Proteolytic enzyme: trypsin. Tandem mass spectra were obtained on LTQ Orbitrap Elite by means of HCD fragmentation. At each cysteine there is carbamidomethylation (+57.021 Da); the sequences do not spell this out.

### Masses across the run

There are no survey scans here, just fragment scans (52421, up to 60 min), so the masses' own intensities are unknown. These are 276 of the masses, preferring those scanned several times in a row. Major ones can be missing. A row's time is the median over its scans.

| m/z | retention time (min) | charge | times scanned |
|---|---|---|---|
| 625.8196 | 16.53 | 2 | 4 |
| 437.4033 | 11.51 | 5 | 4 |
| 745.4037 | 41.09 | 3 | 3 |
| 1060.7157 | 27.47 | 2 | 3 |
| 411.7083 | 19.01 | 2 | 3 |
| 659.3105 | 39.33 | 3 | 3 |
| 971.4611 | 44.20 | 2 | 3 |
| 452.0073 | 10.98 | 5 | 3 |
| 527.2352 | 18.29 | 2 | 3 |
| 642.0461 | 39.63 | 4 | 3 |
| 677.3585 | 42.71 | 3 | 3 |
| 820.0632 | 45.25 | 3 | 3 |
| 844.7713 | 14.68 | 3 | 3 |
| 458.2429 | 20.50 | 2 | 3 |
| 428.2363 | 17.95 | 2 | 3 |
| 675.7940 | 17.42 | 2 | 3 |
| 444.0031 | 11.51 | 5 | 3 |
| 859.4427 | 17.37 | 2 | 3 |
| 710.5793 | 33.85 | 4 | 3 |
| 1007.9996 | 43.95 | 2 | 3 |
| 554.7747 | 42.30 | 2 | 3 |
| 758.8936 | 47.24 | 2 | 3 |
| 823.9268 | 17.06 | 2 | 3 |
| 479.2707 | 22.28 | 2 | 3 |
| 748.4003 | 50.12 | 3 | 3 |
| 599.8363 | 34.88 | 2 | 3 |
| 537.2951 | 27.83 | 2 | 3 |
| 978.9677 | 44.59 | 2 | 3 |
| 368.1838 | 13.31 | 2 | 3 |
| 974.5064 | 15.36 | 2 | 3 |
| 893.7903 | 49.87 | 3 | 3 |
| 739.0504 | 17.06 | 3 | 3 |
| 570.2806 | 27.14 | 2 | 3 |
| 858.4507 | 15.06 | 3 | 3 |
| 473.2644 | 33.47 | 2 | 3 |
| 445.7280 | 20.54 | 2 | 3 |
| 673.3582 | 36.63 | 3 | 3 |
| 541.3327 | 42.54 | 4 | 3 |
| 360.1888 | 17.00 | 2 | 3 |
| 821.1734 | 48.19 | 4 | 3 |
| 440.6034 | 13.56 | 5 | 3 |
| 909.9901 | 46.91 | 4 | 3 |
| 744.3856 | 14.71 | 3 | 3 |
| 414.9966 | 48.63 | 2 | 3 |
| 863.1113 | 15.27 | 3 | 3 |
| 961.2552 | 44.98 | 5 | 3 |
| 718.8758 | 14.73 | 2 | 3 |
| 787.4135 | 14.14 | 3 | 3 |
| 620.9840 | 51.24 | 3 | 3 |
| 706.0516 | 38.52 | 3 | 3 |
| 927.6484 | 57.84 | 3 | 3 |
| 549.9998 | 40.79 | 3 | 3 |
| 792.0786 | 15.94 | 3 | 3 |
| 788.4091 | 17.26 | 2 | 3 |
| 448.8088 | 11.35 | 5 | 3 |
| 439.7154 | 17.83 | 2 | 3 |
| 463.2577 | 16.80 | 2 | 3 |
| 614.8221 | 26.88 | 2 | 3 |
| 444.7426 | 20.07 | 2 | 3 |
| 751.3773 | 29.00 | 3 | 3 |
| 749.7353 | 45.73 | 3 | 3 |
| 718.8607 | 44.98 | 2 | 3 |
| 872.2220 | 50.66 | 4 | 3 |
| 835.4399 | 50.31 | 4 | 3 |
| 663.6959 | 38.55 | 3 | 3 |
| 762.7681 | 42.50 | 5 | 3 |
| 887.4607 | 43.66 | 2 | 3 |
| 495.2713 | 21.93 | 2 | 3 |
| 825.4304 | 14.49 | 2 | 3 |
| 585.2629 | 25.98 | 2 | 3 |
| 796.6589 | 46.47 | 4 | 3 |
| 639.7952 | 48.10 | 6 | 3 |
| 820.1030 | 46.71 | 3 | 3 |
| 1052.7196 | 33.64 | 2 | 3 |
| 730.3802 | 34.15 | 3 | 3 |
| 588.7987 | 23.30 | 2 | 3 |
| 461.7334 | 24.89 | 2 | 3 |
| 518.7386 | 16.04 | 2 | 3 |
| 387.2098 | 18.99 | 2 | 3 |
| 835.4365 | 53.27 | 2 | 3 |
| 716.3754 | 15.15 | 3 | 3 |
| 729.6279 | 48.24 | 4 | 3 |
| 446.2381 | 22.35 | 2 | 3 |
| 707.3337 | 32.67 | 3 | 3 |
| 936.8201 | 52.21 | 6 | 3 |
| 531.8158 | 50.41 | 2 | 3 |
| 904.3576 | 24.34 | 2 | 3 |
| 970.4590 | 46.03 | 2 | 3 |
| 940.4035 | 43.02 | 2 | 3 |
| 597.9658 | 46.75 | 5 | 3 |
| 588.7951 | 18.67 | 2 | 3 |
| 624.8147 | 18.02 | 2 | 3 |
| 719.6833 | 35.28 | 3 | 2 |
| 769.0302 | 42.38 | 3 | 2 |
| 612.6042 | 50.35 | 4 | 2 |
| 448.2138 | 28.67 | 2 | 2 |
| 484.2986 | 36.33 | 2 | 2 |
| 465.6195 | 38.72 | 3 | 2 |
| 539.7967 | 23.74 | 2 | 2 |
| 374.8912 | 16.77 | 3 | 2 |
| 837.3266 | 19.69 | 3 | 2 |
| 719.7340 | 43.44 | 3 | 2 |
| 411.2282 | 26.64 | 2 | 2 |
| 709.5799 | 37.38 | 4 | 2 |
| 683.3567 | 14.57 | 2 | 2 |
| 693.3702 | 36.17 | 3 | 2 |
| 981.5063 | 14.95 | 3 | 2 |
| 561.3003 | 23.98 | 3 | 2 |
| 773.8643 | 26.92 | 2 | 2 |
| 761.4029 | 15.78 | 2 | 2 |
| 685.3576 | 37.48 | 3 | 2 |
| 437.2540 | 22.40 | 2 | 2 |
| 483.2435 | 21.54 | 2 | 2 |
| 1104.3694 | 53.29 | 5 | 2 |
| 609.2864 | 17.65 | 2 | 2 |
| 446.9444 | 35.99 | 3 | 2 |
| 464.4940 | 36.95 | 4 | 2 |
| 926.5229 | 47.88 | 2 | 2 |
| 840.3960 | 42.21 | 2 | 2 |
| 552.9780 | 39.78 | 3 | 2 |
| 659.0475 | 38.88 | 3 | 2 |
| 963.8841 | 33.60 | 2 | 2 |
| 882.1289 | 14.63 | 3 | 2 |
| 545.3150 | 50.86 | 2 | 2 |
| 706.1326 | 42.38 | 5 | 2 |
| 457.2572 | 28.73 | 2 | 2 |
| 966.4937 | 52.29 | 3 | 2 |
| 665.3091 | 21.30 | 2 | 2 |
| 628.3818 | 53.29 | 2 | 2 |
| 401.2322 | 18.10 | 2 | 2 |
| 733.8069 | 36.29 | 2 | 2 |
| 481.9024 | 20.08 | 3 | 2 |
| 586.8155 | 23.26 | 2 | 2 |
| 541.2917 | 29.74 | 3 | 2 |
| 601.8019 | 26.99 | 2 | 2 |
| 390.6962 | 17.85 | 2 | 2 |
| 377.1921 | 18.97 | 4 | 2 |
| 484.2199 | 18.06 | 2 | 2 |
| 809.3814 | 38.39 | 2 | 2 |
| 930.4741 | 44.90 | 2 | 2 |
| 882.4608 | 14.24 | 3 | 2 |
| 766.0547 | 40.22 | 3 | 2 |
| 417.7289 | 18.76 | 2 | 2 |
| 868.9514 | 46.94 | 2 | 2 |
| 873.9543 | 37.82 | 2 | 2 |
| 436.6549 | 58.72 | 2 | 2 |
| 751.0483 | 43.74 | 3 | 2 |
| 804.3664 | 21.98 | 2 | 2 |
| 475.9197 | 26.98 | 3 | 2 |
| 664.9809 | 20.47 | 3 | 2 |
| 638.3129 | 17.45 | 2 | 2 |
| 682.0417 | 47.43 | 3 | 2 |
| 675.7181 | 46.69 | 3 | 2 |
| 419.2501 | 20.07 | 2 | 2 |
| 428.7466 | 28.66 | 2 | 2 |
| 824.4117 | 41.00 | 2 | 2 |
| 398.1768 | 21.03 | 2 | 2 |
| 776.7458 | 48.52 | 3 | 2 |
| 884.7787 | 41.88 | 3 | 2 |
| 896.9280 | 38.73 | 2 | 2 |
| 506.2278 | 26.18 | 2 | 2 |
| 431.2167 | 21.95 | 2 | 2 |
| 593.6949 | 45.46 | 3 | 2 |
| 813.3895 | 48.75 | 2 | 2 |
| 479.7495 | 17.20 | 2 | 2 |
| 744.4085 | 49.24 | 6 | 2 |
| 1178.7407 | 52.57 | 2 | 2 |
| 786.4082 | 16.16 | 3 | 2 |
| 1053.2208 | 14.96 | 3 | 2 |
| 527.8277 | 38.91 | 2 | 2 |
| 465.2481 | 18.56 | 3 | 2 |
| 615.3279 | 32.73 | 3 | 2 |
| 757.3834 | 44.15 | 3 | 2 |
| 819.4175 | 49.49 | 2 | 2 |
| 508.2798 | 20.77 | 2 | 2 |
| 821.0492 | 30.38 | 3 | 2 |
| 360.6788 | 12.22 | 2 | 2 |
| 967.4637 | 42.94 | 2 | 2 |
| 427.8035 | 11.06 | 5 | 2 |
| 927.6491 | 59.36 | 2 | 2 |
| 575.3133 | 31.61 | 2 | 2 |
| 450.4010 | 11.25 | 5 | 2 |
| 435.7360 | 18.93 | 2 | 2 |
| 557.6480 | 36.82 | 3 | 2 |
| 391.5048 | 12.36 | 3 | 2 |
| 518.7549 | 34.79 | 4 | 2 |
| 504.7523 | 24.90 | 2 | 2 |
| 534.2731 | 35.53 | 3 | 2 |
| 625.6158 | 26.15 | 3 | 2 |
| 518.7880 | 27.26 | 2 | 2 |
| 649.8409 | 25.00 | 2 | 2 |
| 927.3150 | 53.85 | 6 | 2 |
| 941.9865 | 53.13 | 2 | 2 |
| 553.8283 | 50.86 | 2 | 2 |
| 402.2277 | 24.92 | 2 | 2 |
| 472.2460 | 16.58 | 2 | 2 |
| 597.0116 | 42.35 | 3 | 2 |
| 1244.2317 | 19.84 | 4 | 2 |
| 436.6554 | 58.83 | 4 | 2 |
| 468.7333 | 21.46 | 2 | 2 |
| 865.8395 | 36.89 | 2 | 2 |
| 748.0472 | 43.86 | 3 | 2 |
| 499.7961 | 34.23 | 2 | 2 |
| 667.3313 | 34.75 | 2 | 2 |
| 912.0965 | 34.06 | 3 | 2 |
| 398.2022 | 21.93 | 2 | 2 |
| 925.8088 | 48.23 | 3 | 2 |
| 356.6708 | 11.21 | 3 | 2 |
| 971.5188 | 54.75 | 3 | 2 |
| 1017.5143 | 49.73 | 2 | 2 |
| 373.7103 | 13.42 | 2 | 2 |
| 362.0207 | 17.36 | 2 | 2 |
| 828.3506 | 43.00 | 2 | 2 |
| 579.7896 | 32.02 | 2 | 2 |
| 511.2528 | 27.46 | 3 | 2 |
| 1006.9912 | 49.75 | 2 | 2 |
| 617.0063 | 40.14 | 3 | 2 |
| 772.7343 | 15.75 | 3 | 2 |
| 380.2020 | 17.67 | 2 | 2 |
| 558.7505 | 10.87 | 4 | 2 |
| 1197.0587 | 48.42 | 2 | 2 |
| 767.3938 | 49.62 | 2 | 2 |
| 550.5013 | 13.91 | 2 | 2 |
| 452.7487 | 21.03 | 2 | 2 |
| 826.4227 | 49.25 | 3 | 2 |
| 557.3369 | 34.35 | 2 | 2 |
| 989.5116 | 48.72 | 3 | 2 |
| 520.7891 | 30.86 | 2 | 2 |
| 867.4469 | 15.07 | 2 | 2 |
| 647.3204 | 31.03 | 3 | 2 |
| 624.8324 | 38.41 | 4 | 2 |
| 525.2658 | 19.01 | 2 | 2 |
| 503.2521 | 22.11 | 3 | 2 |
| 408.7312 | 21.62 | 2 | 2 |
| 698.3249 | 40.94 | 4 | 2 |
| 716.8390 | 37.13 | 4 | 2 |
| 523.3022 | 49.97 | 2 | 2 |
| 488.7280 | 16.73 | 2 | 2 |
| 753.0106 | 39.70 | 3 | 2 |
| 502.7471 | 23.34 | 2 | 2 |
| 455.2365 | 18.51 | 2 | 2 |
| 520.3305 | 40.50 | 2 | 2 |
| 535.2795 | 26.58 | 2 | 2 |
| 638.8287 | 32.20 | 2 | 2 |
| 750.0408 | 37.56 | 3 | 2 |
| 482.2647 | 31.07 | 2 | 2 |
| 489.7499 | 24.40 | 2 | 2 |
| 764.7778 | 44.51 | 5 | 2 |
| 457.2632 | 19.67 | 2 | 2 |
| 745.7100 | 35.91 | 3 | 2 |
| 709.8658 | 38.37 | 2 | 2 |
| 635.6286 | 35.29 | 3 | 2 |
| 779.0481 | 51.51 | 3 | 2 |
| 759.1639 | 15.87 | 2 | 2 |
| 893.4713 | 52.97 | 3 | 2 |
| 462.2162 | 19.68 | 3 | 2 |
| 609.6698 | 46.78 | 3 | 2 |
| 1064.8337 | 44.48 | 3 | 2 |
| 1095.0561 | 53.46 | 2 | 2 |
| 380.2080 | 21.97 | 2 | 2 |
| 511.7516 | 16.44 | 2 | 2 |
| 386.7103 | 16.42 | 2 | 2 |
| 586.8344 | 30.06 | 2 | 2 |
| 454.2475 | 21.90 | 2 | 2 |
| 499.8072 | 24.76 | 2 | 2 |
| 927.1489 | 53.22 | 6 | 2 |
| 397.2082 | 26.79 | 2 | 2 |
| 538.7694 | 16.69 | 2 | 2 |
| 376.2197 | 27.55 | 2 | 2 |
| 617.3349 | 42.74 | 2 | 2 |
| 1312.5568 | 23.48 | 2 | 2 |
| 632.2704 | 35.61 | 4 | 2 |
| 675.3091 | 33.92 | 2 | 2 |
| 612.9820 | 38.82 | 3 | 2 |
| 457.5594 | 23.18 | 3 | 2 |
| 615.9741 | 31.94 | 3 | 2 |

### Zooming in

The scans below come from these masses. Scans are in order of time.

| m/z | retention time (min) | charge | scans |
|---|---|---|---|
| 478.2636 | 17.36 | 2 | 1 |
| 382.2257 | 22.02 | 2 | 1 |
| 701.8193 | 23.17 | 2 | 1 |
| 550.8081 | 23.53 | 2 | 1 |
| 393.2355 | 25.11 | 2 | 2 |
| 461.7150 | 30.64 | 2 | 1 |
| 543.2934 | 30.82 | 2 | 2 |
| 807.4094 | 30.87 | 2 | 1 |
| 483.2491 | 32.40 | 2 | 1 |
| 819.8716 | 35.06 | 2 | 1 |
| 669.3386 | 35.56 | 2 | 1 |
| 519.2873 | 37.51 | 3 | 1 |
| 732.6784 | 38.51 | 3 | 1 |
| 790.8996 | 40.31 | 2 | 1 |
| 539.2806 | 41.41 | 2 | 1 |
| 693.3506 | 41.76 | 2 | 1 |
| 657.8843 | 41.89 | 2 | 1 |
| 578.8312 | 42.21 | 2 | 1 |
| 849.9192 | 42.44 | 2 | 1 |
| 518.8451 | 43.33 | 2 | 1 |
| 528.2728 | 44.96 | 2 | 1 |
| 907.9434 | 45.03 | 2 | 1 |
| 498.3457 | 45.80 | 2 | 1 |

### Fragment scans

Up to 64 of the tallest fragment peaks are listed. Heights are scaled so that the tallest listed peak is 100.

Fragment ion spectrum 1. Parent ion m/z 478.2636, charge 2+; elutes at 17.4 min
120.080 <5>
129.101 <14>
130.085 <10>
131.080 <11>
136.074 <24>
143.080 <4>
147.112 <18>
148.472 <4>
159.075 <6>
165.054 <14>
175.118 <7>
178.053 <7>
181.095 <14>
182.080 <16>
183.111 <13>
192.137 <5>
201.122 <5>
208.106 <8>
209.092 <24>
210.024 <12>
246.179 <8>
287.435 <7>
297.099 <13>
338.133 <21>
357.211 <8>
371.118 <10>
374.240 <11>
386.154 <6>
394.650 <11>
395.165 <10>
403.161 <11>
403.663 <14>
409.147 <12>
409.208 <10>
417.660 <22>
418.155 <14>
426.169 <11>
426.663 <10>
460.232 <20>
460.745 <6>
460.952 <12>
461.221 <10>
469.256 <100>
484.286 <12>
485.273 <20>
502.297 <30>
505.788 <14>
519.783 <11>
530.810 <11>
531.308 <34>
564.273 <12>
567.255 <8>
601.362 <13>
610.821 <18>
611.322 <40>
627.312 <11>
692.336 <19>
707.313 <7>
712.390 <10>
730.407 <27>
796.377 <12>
Peak annotations:
y1-H2O+: 129.10
y1-NH3+: 130.09
y1+: 147.11
b2-H2O+: 208.11
b2-NH3+: 209.09
y2+: 246.18
b3-NH3+: 338.13
y3-NH3+: 357.21
y3+: 374.24
p-H2O++: 469.26
y4-H2O+: 484.29
y4-NH3+: 485.27
y4+: 502.30
b5-H2O+: 564.27
y5+: 601.36
b6-H2O+: 692.34
y6-H2O+: 712.39
y6+: 730.41
Candidates, best first:
  QPEVQQVK - secure

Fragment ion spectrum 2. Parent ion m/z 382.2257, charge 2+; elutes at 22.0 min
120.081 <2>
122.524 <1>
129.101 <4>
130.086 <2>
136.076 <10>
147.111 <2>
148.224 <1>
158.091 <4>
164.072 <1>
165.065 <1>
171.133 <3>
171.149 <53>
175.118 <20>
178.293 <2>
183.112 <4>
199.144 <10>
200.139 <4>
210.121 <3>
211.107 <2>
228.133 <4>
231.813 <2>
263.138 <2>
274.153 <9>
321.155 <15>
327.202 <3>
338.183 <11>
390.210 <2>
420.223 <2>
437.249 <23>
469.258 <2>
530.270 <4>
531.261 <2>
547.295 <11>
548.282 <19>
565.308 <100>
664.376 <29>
Peak annotations:
Imm-Y: 136.08
y1-NH3+: 158.09
y1+: 175.12
a3+: 200.14
b3-H2O+: 210.12
b3+: 228.13
y2-NH3+: 321.16
b4+: 327.20
y2+: 338.18
y3-NH3+: 420.22
y3+: 437.25
Candidates, best first:
  LGGVVYR - probable

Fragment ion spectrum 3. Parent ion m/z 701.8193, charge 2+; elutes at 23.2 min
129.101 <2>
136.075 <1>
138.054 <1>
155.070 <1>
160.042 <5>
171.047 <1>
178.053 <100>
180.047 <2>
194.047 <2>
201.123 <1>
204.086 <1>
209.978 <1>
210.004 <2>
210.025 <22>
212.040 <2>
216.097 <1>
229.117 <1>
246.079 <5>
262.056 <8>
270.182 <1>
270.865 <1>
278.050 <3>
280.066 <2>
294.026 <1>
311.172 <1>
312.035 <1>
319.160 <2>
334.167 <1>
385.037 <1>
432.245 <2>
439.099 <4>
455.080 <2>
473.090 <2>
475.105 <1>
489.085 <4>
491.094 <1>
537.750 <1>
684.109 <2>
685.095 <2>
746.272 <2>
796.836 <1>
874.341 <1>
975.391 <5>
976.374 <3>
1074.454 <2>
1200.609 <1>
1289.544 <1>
Peak annotations:
y1-H2O+: 129.10
Imm-Y: 136.08
b2+: 201.12
b3-H2O+: 311.17
y6+: 874.34
y7+: 975.39
y8+: 1074.45
y10+: 1289.54
Candidates, best first:
  LSQVTQECM[Oxidation]YK - probable

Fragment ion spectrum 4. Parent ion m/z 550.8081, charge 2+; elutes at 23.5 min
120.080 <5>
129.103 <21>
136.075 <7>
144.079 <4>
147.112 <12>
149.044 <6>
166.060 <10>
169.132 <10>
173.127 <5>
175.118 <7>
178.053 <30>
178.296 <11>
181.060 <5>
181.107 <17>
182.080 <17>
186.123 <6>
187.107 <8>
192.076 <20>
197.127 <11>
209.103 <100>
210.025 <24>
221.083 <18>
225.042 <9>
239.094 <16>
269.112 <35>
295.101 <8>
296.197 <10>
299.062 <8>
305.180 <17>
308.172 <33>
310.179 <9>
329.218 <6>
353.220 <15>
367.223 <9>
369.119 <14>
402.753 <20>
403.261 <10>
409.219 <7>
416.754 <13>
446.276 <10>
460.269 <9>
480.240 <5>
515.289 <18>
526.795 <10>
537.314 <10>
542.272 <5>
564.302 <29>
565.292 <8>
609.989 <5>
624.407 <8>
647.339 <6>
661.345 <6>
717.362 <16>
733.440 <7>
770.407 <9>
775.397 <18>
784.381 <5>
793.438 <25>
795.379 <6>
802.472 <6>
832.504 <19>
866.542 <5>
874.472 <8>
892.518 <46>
Peak annotations:
Imm-Y: 136.08
PV-CO internal: 169.13
a2+: 181.11
y1+: 182.08
VS internal: 187.11
PV internal: 197.13
b2+: 209.10
y2+: 269.11
PVV internal: 296.20
b3+: 308.17
VTK internal: 329.22
b7++: 367.22
b4+: 409.22
b8++: 416.75
b9++: 460.27
y9++: 515.29
b5+: 537.31
y5+: 564.30
b7+: 733.44
y7+: 793.44
b8+: 832.50
y8+: 892.52
Candidates, best first:
  AHVTKPVVSY - secure

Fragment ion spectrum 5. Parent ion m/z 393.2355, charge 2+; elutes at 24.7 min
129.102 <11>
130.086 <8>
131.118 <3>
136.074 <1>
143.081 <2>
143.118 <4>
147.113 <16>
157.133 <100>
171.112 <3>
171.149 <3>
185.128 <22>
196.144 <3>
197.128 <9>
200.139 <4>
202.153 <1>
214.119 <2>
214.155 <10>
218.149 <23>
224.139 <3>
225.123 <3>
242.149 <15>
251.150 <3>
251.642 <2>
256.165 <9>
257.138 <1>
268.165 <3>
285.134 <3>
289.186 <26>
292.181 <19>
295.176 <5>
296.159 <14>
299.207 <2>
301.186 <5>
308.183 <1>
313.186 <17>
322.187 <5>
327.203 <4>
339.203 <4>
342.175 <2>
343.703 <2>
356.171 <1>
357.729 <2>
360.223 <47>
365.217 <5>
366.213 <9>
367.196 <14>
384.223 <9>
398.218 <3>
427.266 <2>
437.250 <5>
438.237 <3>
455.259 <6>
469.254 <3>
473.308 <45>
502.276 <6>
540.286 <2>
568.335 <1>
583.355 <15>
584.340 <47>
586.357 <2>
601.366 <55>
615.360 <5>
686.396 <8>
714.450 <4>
Peak annotations:
y1-H2O+: 129.10
y1-NH3+: 130.09
a2+: 143.12
y1+: 147.11
b2+: 171.11
y2-H2O+: 200.14
y2+: 218.15
y4++: 251.64
y5++: 308.18
y6++: 343.70
y3+: 365.22
y4+: 502.28
y5+: 615.36
y6+: 686.40
Candidates, best first:
  VALHFAK - probable

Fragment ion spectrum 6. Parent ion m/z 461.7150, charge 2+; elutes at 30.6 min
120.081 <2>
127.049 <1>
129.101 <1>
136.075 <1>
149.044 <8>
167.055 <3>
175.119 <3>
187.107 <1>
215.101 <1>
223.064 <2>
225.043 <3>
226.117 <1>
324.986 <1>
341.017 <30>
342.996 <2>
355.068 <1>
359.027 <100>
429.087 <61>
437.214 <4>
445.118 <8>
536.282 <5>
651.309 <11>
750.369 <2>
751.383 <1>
Peak annotations:
Imm-F: 120.08
y1+: 175.12
y3+: 437.21
y4+: 536.28
y5+: 651.31
Candidates, best first:
  GDVDVFDR - probable

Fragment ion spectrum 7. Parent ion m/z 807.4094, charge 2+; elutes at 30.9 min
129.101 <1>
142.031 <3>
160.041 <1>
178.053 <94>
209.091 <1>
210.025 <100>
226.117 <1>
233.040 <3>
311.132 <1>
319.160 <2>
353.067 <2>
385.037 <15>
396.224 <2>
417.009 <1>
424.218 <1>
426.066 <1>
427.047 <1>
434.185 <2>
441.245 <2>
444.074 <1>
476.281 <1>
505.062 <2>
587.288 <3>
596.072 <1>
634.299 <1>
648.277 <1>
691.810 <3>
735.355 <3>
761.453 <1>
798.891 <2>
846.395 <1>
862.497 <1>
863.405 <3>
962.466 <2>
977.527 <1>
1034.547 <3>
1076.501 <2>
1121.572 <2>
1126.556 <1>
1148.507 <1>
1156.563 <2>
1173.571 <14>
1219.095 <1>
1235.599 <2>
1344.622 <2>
Peak annotations:
a2+: 129.10
y3+: 319.16
b5-NH3+: 424.22
y4+: 434.19
b5+: 441.25
y11++: 587.29
y6+: 634.30
y7+: 735.36
p-NH3++: 798.89
y8-NH3+: 846.40
y8+: 863.41
y9+: 962.47
y10+: 1076.50
y11-NH3+: 1156.56
y11+: 1173.57
y13+: 1344.62
Candidates, best first:
  VGLGNPNVQTTVDGDK - probable

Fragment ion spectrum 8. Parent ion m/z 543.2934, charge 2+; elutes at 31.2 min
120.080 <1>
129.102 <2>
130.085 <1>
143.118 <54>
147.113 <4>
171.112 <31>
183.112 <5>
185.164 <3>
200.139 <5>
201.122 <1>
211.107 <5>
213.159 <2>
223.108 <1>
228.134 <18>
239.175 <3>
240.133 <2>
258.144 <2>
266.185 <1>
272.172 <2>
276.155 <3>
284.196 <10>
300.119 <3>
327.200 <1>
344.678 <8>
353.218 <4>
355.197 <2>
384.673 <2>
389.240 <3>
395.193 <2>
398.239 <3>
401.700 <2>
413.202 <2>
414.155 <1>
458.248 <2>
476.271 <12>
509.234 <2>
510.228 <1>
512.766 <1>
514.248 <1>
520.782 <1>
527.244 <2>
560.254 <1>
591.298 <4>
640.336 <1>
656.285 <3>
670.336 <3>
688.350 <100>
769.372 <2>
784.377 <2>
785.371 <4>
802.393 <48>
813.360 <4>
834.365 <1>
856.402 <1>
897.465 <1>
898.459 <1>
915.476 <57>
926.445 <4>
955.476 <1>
Peak annotations:
y1-H2O+: 129.10
y1-NH3+: 130.09
a2+: 143.12
y1+: 147.11
b2+: 171.11
SL-H2O internal: 183.11
VL-CO internal: 185.16
LN-CO internal: 200.14
SL internal: 201.12
VL internal: 213.16
LN internal: 228.13
y2-H2O+: 258.14
b3-H2O+: 266.19
y2+: 276.16
b3+: 284.20
PDS internal: 300.12
VLN internal: 327.20
y6++: 344.68
y3+: 389.24
b4+: 398.24
y7++: 401.70
PDSL internal: 413.20
y4+: 476.27
y5+: 591.30
y6-H2O+: 670.34
y6+: 688.35
y7-H2O+: 784.38
y7-NH3+: 785.37
y7+: 802.39
y8-H2O+: 897.47
y8+: 915.48
Candidates, best first:
  AVLNPDSLEK - secure

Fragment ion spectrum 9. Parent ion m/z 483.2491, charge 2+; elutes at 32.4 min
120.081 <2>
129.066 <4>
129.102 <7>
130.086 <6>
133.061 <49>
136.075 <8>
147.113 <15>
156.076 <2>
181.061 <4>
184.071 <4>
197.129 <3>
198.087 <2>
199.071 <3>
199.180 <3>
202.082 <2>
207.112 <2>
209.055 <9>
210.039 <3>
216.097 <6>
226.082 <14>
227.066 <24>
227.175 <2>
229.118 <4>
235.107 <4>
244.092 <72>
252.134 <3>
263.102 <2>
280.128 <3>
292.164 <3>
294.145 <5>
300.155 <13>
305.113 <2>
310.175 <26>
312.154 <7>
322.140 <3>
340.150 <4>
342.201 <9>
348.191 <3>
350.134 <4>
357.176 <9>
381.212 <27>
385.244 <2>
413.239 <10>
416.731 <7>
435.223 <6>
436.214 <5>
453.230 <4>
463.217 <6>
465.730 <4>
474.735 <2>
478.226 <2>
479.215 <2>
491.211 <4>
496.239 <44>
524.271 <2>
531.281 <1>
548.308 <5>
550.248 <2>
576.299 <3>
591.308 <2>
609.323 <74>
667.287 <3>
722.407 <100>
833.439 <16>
Peak annotations:
y1-H2O+: 129.10
y1-NH3+: 130.09
Imm-Y: 136.08
y1+: 147.11
LL-CO internal: 199.18
AY-CO internal: 207.11
a2+: 216.10
b2-H2O+: 226.08
b2-NH3+: 227.07
LL internal: 227.18
LD internal: 229.12
AY internal: 235.11
b2+: 244.09
y2-H2O+: 292.16
LDA internal: 300.16
y2+: 310.18
b3-NH3+: 340.15
LLD internal: 342.20
DAY internal: 350.13
b3+: 357.18
y3+: 381.21
LLDA internal: 413.24
y7-H2O++: 416.73
b4-NH3+: 453.23
LDAY internal: 463.22
p-NH3++: 474.74
y4-H2O+: 478.23
y4-NH3+: 479.22
y4+: 496.24
y5-H2O+: 591.31
y5+: 609.32
y6+: 722.41
y7-NH3+: 833.44
Candidates, best first:
  DQLLDAYK - secure

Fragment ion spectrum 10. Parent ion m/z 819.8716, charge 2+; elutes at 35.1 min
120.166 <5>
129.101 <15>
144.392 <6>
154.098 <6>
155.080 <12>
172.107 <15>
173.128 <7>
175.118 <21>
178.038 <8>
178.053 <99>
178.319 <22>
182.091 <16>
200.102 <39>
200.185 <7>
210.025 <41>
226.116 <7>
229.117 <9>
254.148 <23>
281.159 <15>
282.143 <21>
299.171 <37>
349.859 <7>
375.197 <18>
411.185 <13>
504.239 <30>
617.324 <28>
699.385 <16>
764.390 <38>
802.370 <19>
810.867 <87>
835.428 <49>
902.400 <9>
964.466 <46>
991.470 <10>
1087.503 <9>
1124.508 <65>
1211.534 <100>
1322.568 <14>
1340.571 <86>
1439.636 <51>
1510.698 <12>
Peak annotations:
a2+: 172.11
y1+: 175.12
b2-H2O+: 182.09
b2+: 200.10
VE internal: 229.12
b3-H2O+: 281.16
b3-NH3+: 282.14
b3+: 299.17
y3+: 375.20
b4-NH3+: 411.19
y4+: 504.24
y5+: 617.32
y6+: 764.39
p-H2O++: 810.87
y7+: 835.43
y8+: 964.47
y9+: 1124.51
y10+: 1211.53
y11-H2O+: 1322.57
y11+: 1340.57
y12+: 1439.64
y13+: 1510.70
Candidates, best first:
  QAVESCEAFLEAER - secure

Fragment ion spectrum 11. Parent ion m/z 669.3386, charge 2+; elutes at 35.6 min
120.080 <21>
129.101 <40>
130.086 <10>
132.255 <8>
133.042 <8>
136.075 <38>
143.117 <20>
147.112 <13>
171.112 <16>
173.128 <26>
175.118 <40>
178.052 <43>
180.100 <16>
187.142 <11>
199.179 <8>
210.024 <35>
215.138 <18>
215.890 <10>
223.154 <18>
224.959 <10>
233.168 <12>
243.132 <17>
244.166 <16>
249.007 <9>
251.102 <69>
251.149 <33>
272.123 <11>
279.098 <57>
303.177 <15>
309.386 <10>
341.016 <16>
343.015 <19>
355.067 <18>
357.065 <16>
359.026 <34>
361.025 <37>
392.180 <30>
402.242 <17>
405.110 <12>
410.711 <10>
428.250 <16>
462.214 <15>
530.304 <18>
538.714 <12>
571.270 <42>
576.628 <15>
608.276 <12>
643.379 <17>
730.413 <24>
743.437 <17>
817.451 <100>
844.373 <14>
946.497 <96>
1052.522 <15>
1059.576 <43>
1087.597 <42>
Peak annotations:
Imm-Y: 136.08
y1+: 175.12
LE-CO internal: 215.14
LE internal: 243.13
a2+: 251.10
b2+: 279.10
y2+: 303.18
b3+: 392.18
y3+: 402.24
SLQV internal: 428.25
y4+: 530.30
y5+: 643.38
y6+: 730.41
y7+: 817.45
y8+: 946.50
y9+: 1059.58
Candidates, best first:
  DYLESSLQVQR - secure

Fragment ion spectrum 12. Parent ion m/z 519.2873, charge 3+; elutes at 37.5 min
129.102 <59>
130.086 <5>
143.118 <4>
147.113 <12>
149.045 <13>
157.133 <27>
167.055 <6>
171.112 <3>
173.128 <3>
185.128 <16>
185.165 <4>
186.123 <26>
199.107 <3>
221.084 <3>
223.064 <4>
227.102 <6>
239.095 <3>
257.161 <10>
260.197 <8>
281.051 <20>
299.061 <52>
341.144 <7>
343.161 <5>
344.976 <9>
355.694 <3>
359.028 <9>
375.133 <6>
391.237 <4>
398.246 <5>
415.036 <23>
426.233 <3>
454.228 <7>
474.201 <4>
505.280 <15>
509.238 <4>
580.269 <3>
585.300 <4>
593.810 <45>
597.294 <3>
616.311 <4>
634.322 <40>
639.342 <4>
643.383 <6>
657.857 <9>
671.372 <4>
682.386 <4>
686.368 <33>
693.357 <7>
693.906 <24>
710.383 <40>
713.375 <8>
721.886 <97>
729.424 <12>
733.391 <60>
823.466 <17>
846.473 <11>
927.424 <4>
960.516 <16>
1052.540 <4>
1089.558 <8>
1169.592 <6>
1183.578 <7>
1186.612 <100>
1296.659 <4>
Peak annotations:
y1-H2O+: 129.10
y1-NH3+: 130.09
y1+: 147.11
a2+: 157.13
b2+: 185.13
GK internal: 186.12
PE-CO internal: 199.11
PE internal: 227.10
AGK internal: 257.16
y2+: 260.20
PEN internal: 341.14
VEN internal: 343.16
b7++: 355.69
ENM internal: 375.13
y3+: 391.24
PENI internal: 454.23
VENM internal: 474.20
y4+: 505.28
y10-NH3++: 585.30
y10++: 593.81
y5-H2O+: 616.31
y5+: 634.32
y11++: 657.86
a7+: 682.39
y12++: 686.37
b7-NH3+: 693.36
b7+: 710.38
y13-NH3++: 713.38
y13++: 721.89
y6+: 733.39
b8+: 823.47
y7+: 846.47
y8+: 960.52
y9+: 1089.56
y10-NH3+: 1169.59
y10+: 1186.61
b12+: 1296.66
Candidates, best first:
  IAGKPENIVENMIK - secure

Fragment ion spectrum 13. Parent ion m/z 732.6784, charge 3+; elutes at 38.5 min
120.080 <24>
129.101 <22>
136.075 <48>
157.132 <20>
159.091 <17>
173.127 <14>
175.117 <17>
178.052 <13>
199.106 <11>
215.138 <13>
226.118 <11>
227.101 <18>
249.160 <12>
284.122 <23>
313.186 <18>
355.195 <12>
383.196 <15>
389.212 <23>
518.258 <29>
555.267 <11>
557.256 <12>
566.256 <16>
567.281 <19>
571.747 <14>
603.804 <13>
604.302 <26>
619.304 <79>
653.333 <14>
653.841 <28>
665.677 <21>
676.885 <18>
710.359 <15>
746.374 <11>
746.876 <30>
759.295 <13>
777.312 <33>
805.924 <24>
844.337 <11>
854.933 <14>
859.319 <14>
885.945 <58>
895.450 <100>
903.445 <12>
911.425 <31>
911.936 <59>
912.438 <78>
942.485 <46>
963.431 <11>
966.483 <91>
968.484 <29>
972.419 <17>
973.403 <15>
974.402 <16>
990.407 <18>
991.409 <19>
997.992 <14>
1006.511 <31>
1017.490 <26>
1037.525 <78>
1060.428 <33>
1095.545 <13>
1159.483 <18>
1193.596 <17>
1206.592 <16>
Peak annotations:
y1-H2O+: 129.10
Imm-Y: 136.08
b3-NH3+: 284.12
y4+: 389.21
y5+: 518.26
b12-NH3++: 571.75
y6+: 619.30
y14++: 710.36
b8-H2O+: 759.30
b8+: 777.31
y8+: 895.45
y18-NH3++: 911.43
y9+: 966.48
y10+: 1037.53
b11+: 1060.43
b12+: 1159.48
y12+: 1193.60
Candidates, best first:
  GDKGM[Oxidation]NASPEGVAAYLTENAGK - probable

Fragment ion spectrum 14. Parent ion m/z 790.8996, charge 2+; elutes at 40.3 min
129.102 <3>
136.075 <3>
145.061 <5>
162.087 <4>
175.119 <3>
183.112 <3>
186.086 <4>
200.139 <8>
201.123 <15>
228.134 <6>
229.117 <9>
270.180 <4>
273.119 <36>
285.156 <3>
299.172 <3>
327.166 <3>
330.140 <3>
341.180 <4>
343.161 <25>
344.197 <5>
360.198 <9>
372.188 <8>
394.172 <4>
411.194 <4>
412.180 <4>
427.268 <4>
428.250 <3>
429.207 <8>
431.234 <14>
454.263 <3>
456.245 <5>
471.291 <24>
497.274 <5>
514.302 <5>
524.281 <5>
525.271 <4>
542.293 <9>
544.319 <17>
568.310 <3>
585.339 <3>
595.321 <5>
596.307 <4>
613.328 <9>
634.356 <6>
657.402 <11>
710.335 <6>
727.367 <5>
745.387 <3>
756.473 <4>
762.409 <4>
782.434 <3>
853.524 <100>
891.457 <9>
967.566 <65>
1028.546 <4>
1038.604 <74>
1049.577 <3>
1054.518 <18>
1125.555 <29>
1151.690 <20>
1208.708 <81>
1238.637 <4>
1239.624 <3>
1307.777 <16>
Peak annotations:
y1-H2O+: 129.10
Imm-Y: 136.08
a2+: 201.12
b2+: 229.12
NIA internal: 299.17
b3+: 343.16
a4+: 428.25
y4-NH3+: 454.26
b4+: 456.25
y4+: 471.29
y5+: 634.36
y6-NH3+: 745.39
y6+: 762.41
y7+: 891.46
y8+: 1054.52
y9+: 1125.56
y10+: 1238.64
Candidates, best first:
  DINIAYEQYPNLK - secure

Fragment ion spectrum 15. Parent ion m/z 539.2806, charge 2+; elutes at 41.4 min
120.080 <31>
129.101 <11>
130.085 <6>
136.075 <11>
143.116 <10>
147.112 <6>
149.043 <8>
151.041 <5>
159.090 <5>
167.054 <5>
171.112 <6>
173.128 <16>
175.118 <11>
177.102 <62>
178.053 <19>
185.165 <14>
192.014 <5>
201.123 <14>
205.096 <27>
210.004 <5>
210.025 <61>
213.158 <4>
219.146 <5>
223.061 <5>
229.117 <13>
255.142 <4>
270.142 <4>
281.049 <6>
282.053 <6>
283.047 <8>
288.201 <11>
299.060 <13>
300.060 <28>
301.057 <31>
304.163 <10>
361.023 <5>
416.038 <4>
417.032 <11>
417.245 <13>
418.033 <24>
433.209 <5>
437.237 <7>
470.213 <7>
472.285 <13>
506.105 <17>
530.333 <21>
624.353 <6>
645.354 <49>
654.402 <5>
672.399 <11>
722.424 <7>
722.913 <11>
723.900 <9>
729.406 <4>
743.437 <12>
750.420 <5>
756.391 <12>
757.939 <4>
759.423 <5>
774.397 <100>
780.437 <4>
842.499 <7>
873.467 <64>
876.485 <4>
Peak annotations:
Imm-F: 120.08
y1+: 175.12
a2+: 177.10
VE-CO internal: 201.12
b2+: 205.10
VE internal: 229.12
y2+: 288.20
b3+: 304.16
y3+: 417.25
b4+: 433.21
y7++: 437.24
y4+: 530.33
y5+: 645.35
y6-H2O+: 756.39
y6+: 774.40
y7+: 873.47
Candidates, best first:
  GFVEDLELR - secure

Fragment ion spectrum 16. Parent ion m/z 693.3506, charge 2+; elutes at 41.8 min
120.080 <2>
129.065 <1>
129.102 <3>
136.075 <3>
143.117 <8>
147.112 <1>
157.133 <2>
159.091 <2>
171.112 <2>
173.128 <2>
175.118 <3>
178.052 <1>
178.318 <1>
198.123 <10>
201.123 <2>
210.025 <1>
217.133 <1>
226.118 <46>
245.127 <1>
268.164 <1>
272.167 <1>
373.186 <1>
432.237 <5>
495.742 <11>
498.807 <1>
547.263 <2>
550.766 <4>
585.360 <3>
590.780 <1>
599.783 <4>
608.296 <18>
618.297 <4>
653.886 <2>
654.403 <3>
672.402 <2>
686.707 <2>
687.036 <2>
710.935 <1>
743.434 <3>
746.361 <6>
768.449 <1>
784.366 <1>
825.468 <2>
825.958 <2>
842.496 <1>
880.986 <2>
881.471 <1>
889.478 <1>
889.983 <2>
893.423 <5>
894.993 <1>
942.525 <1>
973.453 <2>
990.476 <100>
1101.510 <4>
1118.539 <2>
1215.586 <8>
Peak annotations:
Imm-F: 120.08
a2+: 143.12
Imm-W: 159.09
b2+: 171.11
y1+: 175.12
PQ-CO internal: 198.12
PF-CO internal: 217.13
PQ internal: 226.12
PF internal: 245.13
b3+: 268.16
QPF internal: 373.19
y3+: 432.24
y8++: 495.74
y4+: 547.26
y9-H2O++: 550.77
y10-NH3++: 599.78
y10++: 608.30
y5+: 618.30
y6+: 746.36
y7+: 893.42
y8-NH3+: 973.45
y8+: 990.48
y9-NH3+: 1101.51
y9+: 1118.54
y10+: 1215.59
Candidates, best first:
  GIPQPFQADAWR - secure

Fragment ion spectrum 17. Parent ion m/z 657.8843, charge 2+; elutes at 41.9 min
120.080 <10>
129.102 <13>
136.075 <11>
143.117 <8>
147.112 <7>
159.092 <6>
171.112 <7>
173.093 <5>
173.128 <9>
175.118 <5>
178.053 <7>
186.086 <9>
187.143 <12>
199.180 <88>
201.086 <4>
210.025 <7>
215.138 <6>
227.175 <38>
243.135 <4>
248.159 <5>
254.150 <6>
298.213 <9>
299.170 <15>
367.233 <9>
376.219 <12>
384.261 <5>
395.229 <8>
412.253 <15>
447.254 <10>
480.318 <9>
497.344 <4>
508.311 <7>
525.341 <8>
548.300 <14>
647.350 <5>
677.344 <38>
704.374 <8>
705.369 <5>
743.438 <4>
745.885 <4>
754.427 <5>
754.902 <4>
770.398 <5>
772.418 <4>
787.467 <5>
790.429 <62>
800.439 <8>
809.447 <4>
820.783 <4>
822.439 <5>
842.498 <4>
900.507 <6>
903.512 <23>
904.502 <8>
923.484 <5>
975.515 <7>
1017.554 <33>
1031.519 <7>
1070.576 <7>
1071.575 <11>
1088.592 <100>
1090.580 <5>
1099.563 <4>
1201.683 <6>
Peak annotations:
y1-H2O+: 129.10
y1+: 147.11
TA internal: 173.09
AN internal: 186.09
a2+: 199.18
LE-CO internal: 215.14
b2+: 227.18
LE internal: 243.14
y2+: 248.16
b3+: 298.21
IAN internal: 299.17
y4+: 376.22
a4+: 384.26
b4-NH3+: 395.23
b4+: 412.25
y5+: 447.25
a5+: 497.34
b5-NH3+: 508.31
b5+: 525.34
y6+: 548.30
y7+: 677.34
y8-H2O+: 772.42
y8+: 790.43
y9+: 903.51
y10+: 1017.55
y11-H2O+: 1070.58
y11-NH3+: 1071.58
y11+: 1088.59
y12+: 1201.68
Candidates, best first:
  LIANLLETAGATK - secure

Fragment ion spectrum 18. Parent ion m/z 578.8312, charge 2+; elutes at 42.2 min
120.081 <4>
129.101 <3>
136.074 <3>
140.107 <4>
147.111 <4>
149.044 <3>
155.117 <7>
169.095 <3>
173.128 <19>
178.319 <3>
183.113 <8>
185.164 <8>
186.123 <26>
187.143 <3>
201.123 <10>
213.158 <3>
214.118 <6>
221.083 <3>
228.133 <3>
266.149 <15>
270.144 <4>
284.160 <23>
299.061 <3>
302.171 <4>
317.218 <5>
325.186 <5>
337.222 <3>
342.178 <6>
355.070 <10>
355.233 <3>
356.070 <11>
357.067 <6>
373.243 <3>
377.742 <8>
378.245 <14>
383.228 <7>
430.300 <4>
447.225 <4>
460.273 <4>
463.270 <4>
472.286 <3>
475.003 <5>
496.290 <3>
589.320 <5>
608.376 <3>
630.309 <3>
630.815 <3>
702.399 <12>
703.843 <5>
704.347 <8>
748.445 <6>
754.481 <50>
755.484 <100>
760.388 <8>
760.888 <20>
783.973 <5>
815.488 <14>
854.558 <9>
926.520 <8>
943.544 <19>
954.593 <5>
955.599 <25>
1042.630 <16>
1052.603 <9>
Peak annotations:
y1-H2O+: 129.10
y1+: 147.11
a2+: 186.12
b2+: 214.12
b3+: 342.18
QIL internal: 355.23
y4+: 460.27
y8-H2O++: 463.27
y8++: 472.29
y5+: 589.32
y6+: 702.40
y7+: 815.49
y8-NH3+: 926.52
y8+: 943.54
y9+: 1042.63
Candidates, best first:
  NVQILEALEK - secure
Looks chimeric with: LSTVPNIIGIK, 2+, precursor 577.86. Ions: b2+ 201.12, b3+ 302.17, y3+ 317.22, y4+ 430.30, y7+ 754.48, y9+ 954.59

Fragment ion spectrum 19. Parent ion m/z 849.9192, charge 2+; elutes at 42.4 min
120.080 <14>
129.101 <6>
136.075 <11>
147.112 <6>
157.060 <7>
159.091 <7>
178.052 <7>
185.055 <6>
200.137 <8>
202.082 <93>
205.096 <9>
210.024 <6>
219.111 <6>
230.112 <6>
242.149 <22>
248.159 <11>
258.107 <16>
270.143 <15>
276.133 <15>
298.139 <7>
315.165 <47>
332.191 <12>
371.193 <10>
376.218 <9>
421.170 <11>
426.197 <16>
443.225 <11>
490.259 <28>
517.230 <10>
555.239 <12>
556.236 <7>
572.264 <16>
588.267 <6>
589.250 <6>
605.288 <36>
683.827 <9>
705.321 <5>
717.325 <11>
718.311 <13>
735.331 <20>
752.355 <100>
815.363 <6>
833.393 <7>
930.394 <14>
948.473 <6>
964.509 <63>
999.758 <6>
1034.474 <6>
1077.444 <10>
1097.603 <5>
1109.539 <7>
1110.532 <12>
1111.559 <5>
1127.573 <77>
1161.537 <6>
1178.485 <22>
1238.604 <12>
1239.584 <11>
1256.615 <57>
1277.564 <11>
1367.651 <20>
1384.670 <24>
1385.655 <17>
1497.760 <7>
Peak annotations:
Imm-F: 120.08
y1-H2O+: 129.10
Imm-Y: 136.08
y1+: 147.11
b2-NH3+: 185.06
b2+: 202.08
QT internal: 230.11
LQ internal: 242.15
y2+: 248.16
QE internal: 258.11
b3-NH3+: 298.14
b3+: 315.17
LQE internal: 371.19
y3+: 376.22
QEY internal: 421.17
b4-NH3+: 426.20
b4+: 443.23
y4+: 490.26
b5-NH3+: 555.24
b5+: 572.26
y5-NH3+: 588.27
y5+: 605.29
y11-H2O++: 683.83
b6-H2O+: 717.33
b6-NH3+: 718.31
b6+: 735.33
y6+: 752.36
y8+: 964.51
y9-NH3+: 1110.53
y9+: 1127.57
y10-H2O+: 1238.60
y10-NH3+: 1239.58
y10+: 1256.62
y11-NH3+: 1367.65
y11+: 1384.67
y12+: 1497.76
Candidates, best first:
  SNLQEYLVFDNQTK - secure

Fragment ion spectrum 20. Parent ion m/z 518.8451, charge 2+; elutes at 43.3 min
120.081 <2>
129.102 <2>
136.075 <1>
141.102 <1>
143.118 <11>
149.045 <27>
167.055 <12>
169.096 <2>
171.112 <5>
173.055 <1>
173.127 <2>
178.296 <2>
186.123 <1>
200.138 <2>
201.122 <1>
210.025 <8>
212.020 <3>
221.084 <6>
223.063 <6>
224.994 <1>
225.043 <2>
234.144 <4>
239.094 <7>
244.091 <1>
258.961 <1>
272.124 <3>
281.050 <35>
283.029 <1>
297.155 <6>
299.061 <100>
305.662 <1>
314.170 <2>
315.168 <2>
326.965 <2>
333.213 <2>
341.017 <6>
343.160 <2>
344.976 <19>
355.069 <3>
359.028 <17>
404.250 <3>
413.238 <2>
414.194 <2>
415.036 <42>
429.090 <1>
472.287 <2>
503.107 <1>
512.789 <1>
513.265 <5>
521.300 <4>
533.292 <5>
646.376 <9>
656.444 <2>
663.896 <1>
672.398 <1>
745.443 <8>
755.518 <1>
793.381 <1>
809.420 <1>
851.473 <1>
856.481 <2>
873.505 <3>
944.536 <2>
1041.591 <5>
Peak annotations: nothing assigned
Candidates, best first: no reliable match

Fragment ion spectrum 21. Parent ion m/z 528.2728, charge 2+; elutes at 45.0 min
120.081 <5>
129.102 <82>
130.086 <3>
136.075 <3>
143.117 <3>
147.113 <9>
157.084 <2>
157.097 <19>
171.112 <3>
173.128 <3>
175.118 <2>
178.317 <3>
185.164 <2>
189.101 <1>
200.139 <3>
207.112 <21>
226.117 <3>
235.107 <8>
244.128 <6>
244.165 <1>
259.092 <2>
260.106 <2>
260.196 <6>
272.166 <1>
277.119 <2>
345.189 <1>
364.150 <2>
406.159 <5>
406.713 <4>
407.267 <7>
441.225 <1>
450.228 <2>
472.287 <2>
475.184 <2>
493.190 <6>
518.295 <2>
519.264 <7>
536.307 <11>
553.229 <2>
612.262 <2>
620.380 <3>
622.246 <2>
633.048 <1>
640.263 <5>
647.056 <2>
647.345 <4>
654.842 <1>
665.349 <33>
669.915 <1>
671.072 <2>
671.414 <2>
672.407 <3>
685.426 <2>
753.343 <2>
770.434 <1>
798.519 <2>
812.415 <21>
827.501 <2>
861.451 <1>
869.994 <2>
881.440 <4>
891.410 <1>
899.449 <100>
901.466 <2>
Peak annotations:
Imm-F: 120.08
a2+: 129.10
y1-NH3+: 130.09
y1+: 147.11
b2+: 157.10
SF-CO internal: 207.11
b3-H2O+: 226.12
SF internal: 235.11
b3+: 244.13
EE internal: 259.09
y2+: 260.20
FE internal: 277.12
SFE internal: 364.15
FEE internal: 406.16
y6++: 406.71
y3+: 407.27
y7-H2O++: 441.23
y7++: 450.23
SFEE internal: 493.19
y4-H2O+: 518.30
p-H2O++: 519.26
y4+: 536.31
FEEF internal: 553.23
y5-H2O+: 647.35
y5+: 665.35
y6+: 812.42
y7-H2O+: 881.44
y7+: 899.45
Candidates, best first:
  GVSFEEFLK - secure

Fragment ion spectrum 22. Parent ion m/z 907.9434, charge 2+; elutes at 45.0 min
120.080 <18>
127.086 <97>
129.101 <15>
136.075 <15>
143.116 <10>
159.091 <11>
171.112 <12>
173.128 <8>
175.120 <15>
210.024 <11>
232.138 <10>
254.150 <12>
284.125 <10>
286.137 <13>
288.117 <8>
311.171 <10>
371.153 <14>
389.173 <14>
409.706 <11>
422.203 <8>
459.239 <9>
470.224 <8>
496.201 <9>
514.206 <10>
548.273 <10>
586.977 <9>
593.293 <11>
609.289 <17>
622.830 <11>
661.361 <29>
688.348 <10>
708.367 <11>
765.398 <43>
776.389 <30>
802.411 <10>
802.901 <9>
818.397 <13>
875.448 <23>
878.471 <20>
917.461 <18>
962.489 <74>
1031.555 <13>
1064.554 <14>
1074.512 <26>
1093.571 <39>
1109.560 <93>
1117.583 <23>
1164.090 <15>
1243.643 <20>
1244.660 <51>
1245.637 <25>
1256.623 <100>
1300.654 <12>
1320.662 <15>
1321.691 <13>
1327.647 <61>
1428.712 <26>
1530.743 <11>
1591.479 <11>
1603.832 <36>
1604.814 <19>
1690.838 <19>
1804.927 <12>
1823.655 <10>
Peak annotations:
Imm-F: 120.08
a2+: 143.12
b2+: 171.11
y1+: 175.12
b3+: 286.14
ADT internal: 288.12
b5-H2O+: 470.22
y5+: 548.27
y6+: 661.36
y14++: 765.40
y7+: 776.39
y8+: 875.45
y9+: 962.49
y10+: 1109.56
y11+: 1256.62
y12+: 1327.65
y13+: 1428.71
Candidates, best first:
  VADTTAFFSVDISQGTR - secure

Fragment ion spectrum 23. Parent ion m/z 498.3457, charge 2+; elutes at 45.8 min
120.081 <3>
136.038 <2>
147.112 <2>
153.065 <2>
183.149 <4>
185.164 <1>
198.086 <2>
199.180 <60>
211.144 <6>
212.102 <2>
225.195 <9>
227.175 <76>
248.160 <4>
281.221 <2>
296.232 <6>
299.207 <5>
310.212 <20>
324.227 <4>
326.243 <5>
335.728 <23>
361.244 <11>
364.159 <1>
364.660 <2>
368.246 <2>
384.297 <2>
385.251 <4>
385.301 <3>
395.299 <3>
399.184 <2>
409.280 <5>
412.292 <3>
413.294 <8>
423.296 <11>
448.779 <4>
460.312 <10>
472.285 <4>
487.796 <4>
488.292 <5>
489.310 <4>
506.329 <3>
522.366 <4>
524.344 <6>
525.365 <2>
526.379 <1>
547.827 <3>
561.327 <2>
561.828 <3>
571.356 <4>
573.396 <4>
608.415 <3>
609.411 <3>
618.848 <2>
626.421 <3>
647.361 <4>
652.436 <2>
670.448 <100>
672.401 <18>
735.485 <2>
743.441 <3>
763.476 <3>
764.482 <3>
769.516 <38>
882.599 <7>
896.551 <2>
Peak annotations:
y1+: 147.11
PI-CO internal: 183.15
a2+: 199.18
PI internal: 211.14
b2+: 227.18
y2+: 248.16
LVP internal: 310.21
b3+: 326.24
y6++: 335.73
y3+: 361.24
a4+: 395.30
VPIV internal: 409.28
b4+: 423.30
y4+: 460.31
PIVIT internal: 524.34
y5+: 573.40
y6-H2O+: 652.44
y6+: 670.45
y7+: 769.52
y8+: 882.60
Candidates, best first:
  LLVPIVITK - secure

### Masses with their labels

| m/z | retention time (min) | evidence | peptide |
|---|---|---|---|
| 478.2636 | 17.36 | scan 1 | QPEVQQVK |
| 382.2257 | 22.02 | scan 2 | LGGVVYR |
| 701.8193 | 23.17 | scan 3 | LSQVTQECM[Oxidation]YK |
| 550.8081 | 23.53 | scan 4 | AHVTKPVVSY |
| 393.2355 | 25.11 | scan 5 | VALHFAK |
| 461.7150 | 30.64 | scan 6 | GDVDVFDR |
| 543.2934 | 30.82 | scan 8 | AVLNPDSLEK |
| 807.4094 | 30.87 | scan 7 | VGLGNPNVQTTVDGDK |
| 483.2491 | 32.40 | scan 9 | DQLLDAYK |
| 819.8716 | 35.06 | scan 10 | QAVESCEAFLEAER |
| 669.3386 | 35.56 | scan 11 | DYLESSLQVQR |
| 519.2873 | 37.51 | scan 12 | IAGKPENIVENMIK |
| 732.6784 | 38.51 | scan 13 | GDKGM[Oxidation]NASPEGVAAYLTENAGK |
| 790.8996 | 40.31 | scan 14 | DINIAYEQYPNLK |
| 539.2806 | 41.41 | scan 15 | GFVEDLELR |
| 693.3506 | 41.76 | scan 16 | GIPQPFQADAWR |
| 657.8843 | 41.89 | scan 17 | LIANLLETAGATK |
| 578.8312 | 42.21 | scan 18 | NVQILEALEK |
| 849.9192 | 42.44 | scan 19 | SNLQEYLVFDNQTK |
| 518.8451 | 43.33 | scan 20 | no label |
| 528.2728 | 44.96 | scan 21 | GVSFEEFLK |
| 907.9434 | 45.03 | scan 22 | VADTTAFFSVDISQGTR |
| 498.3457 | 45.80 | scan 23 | LLVPIVITK |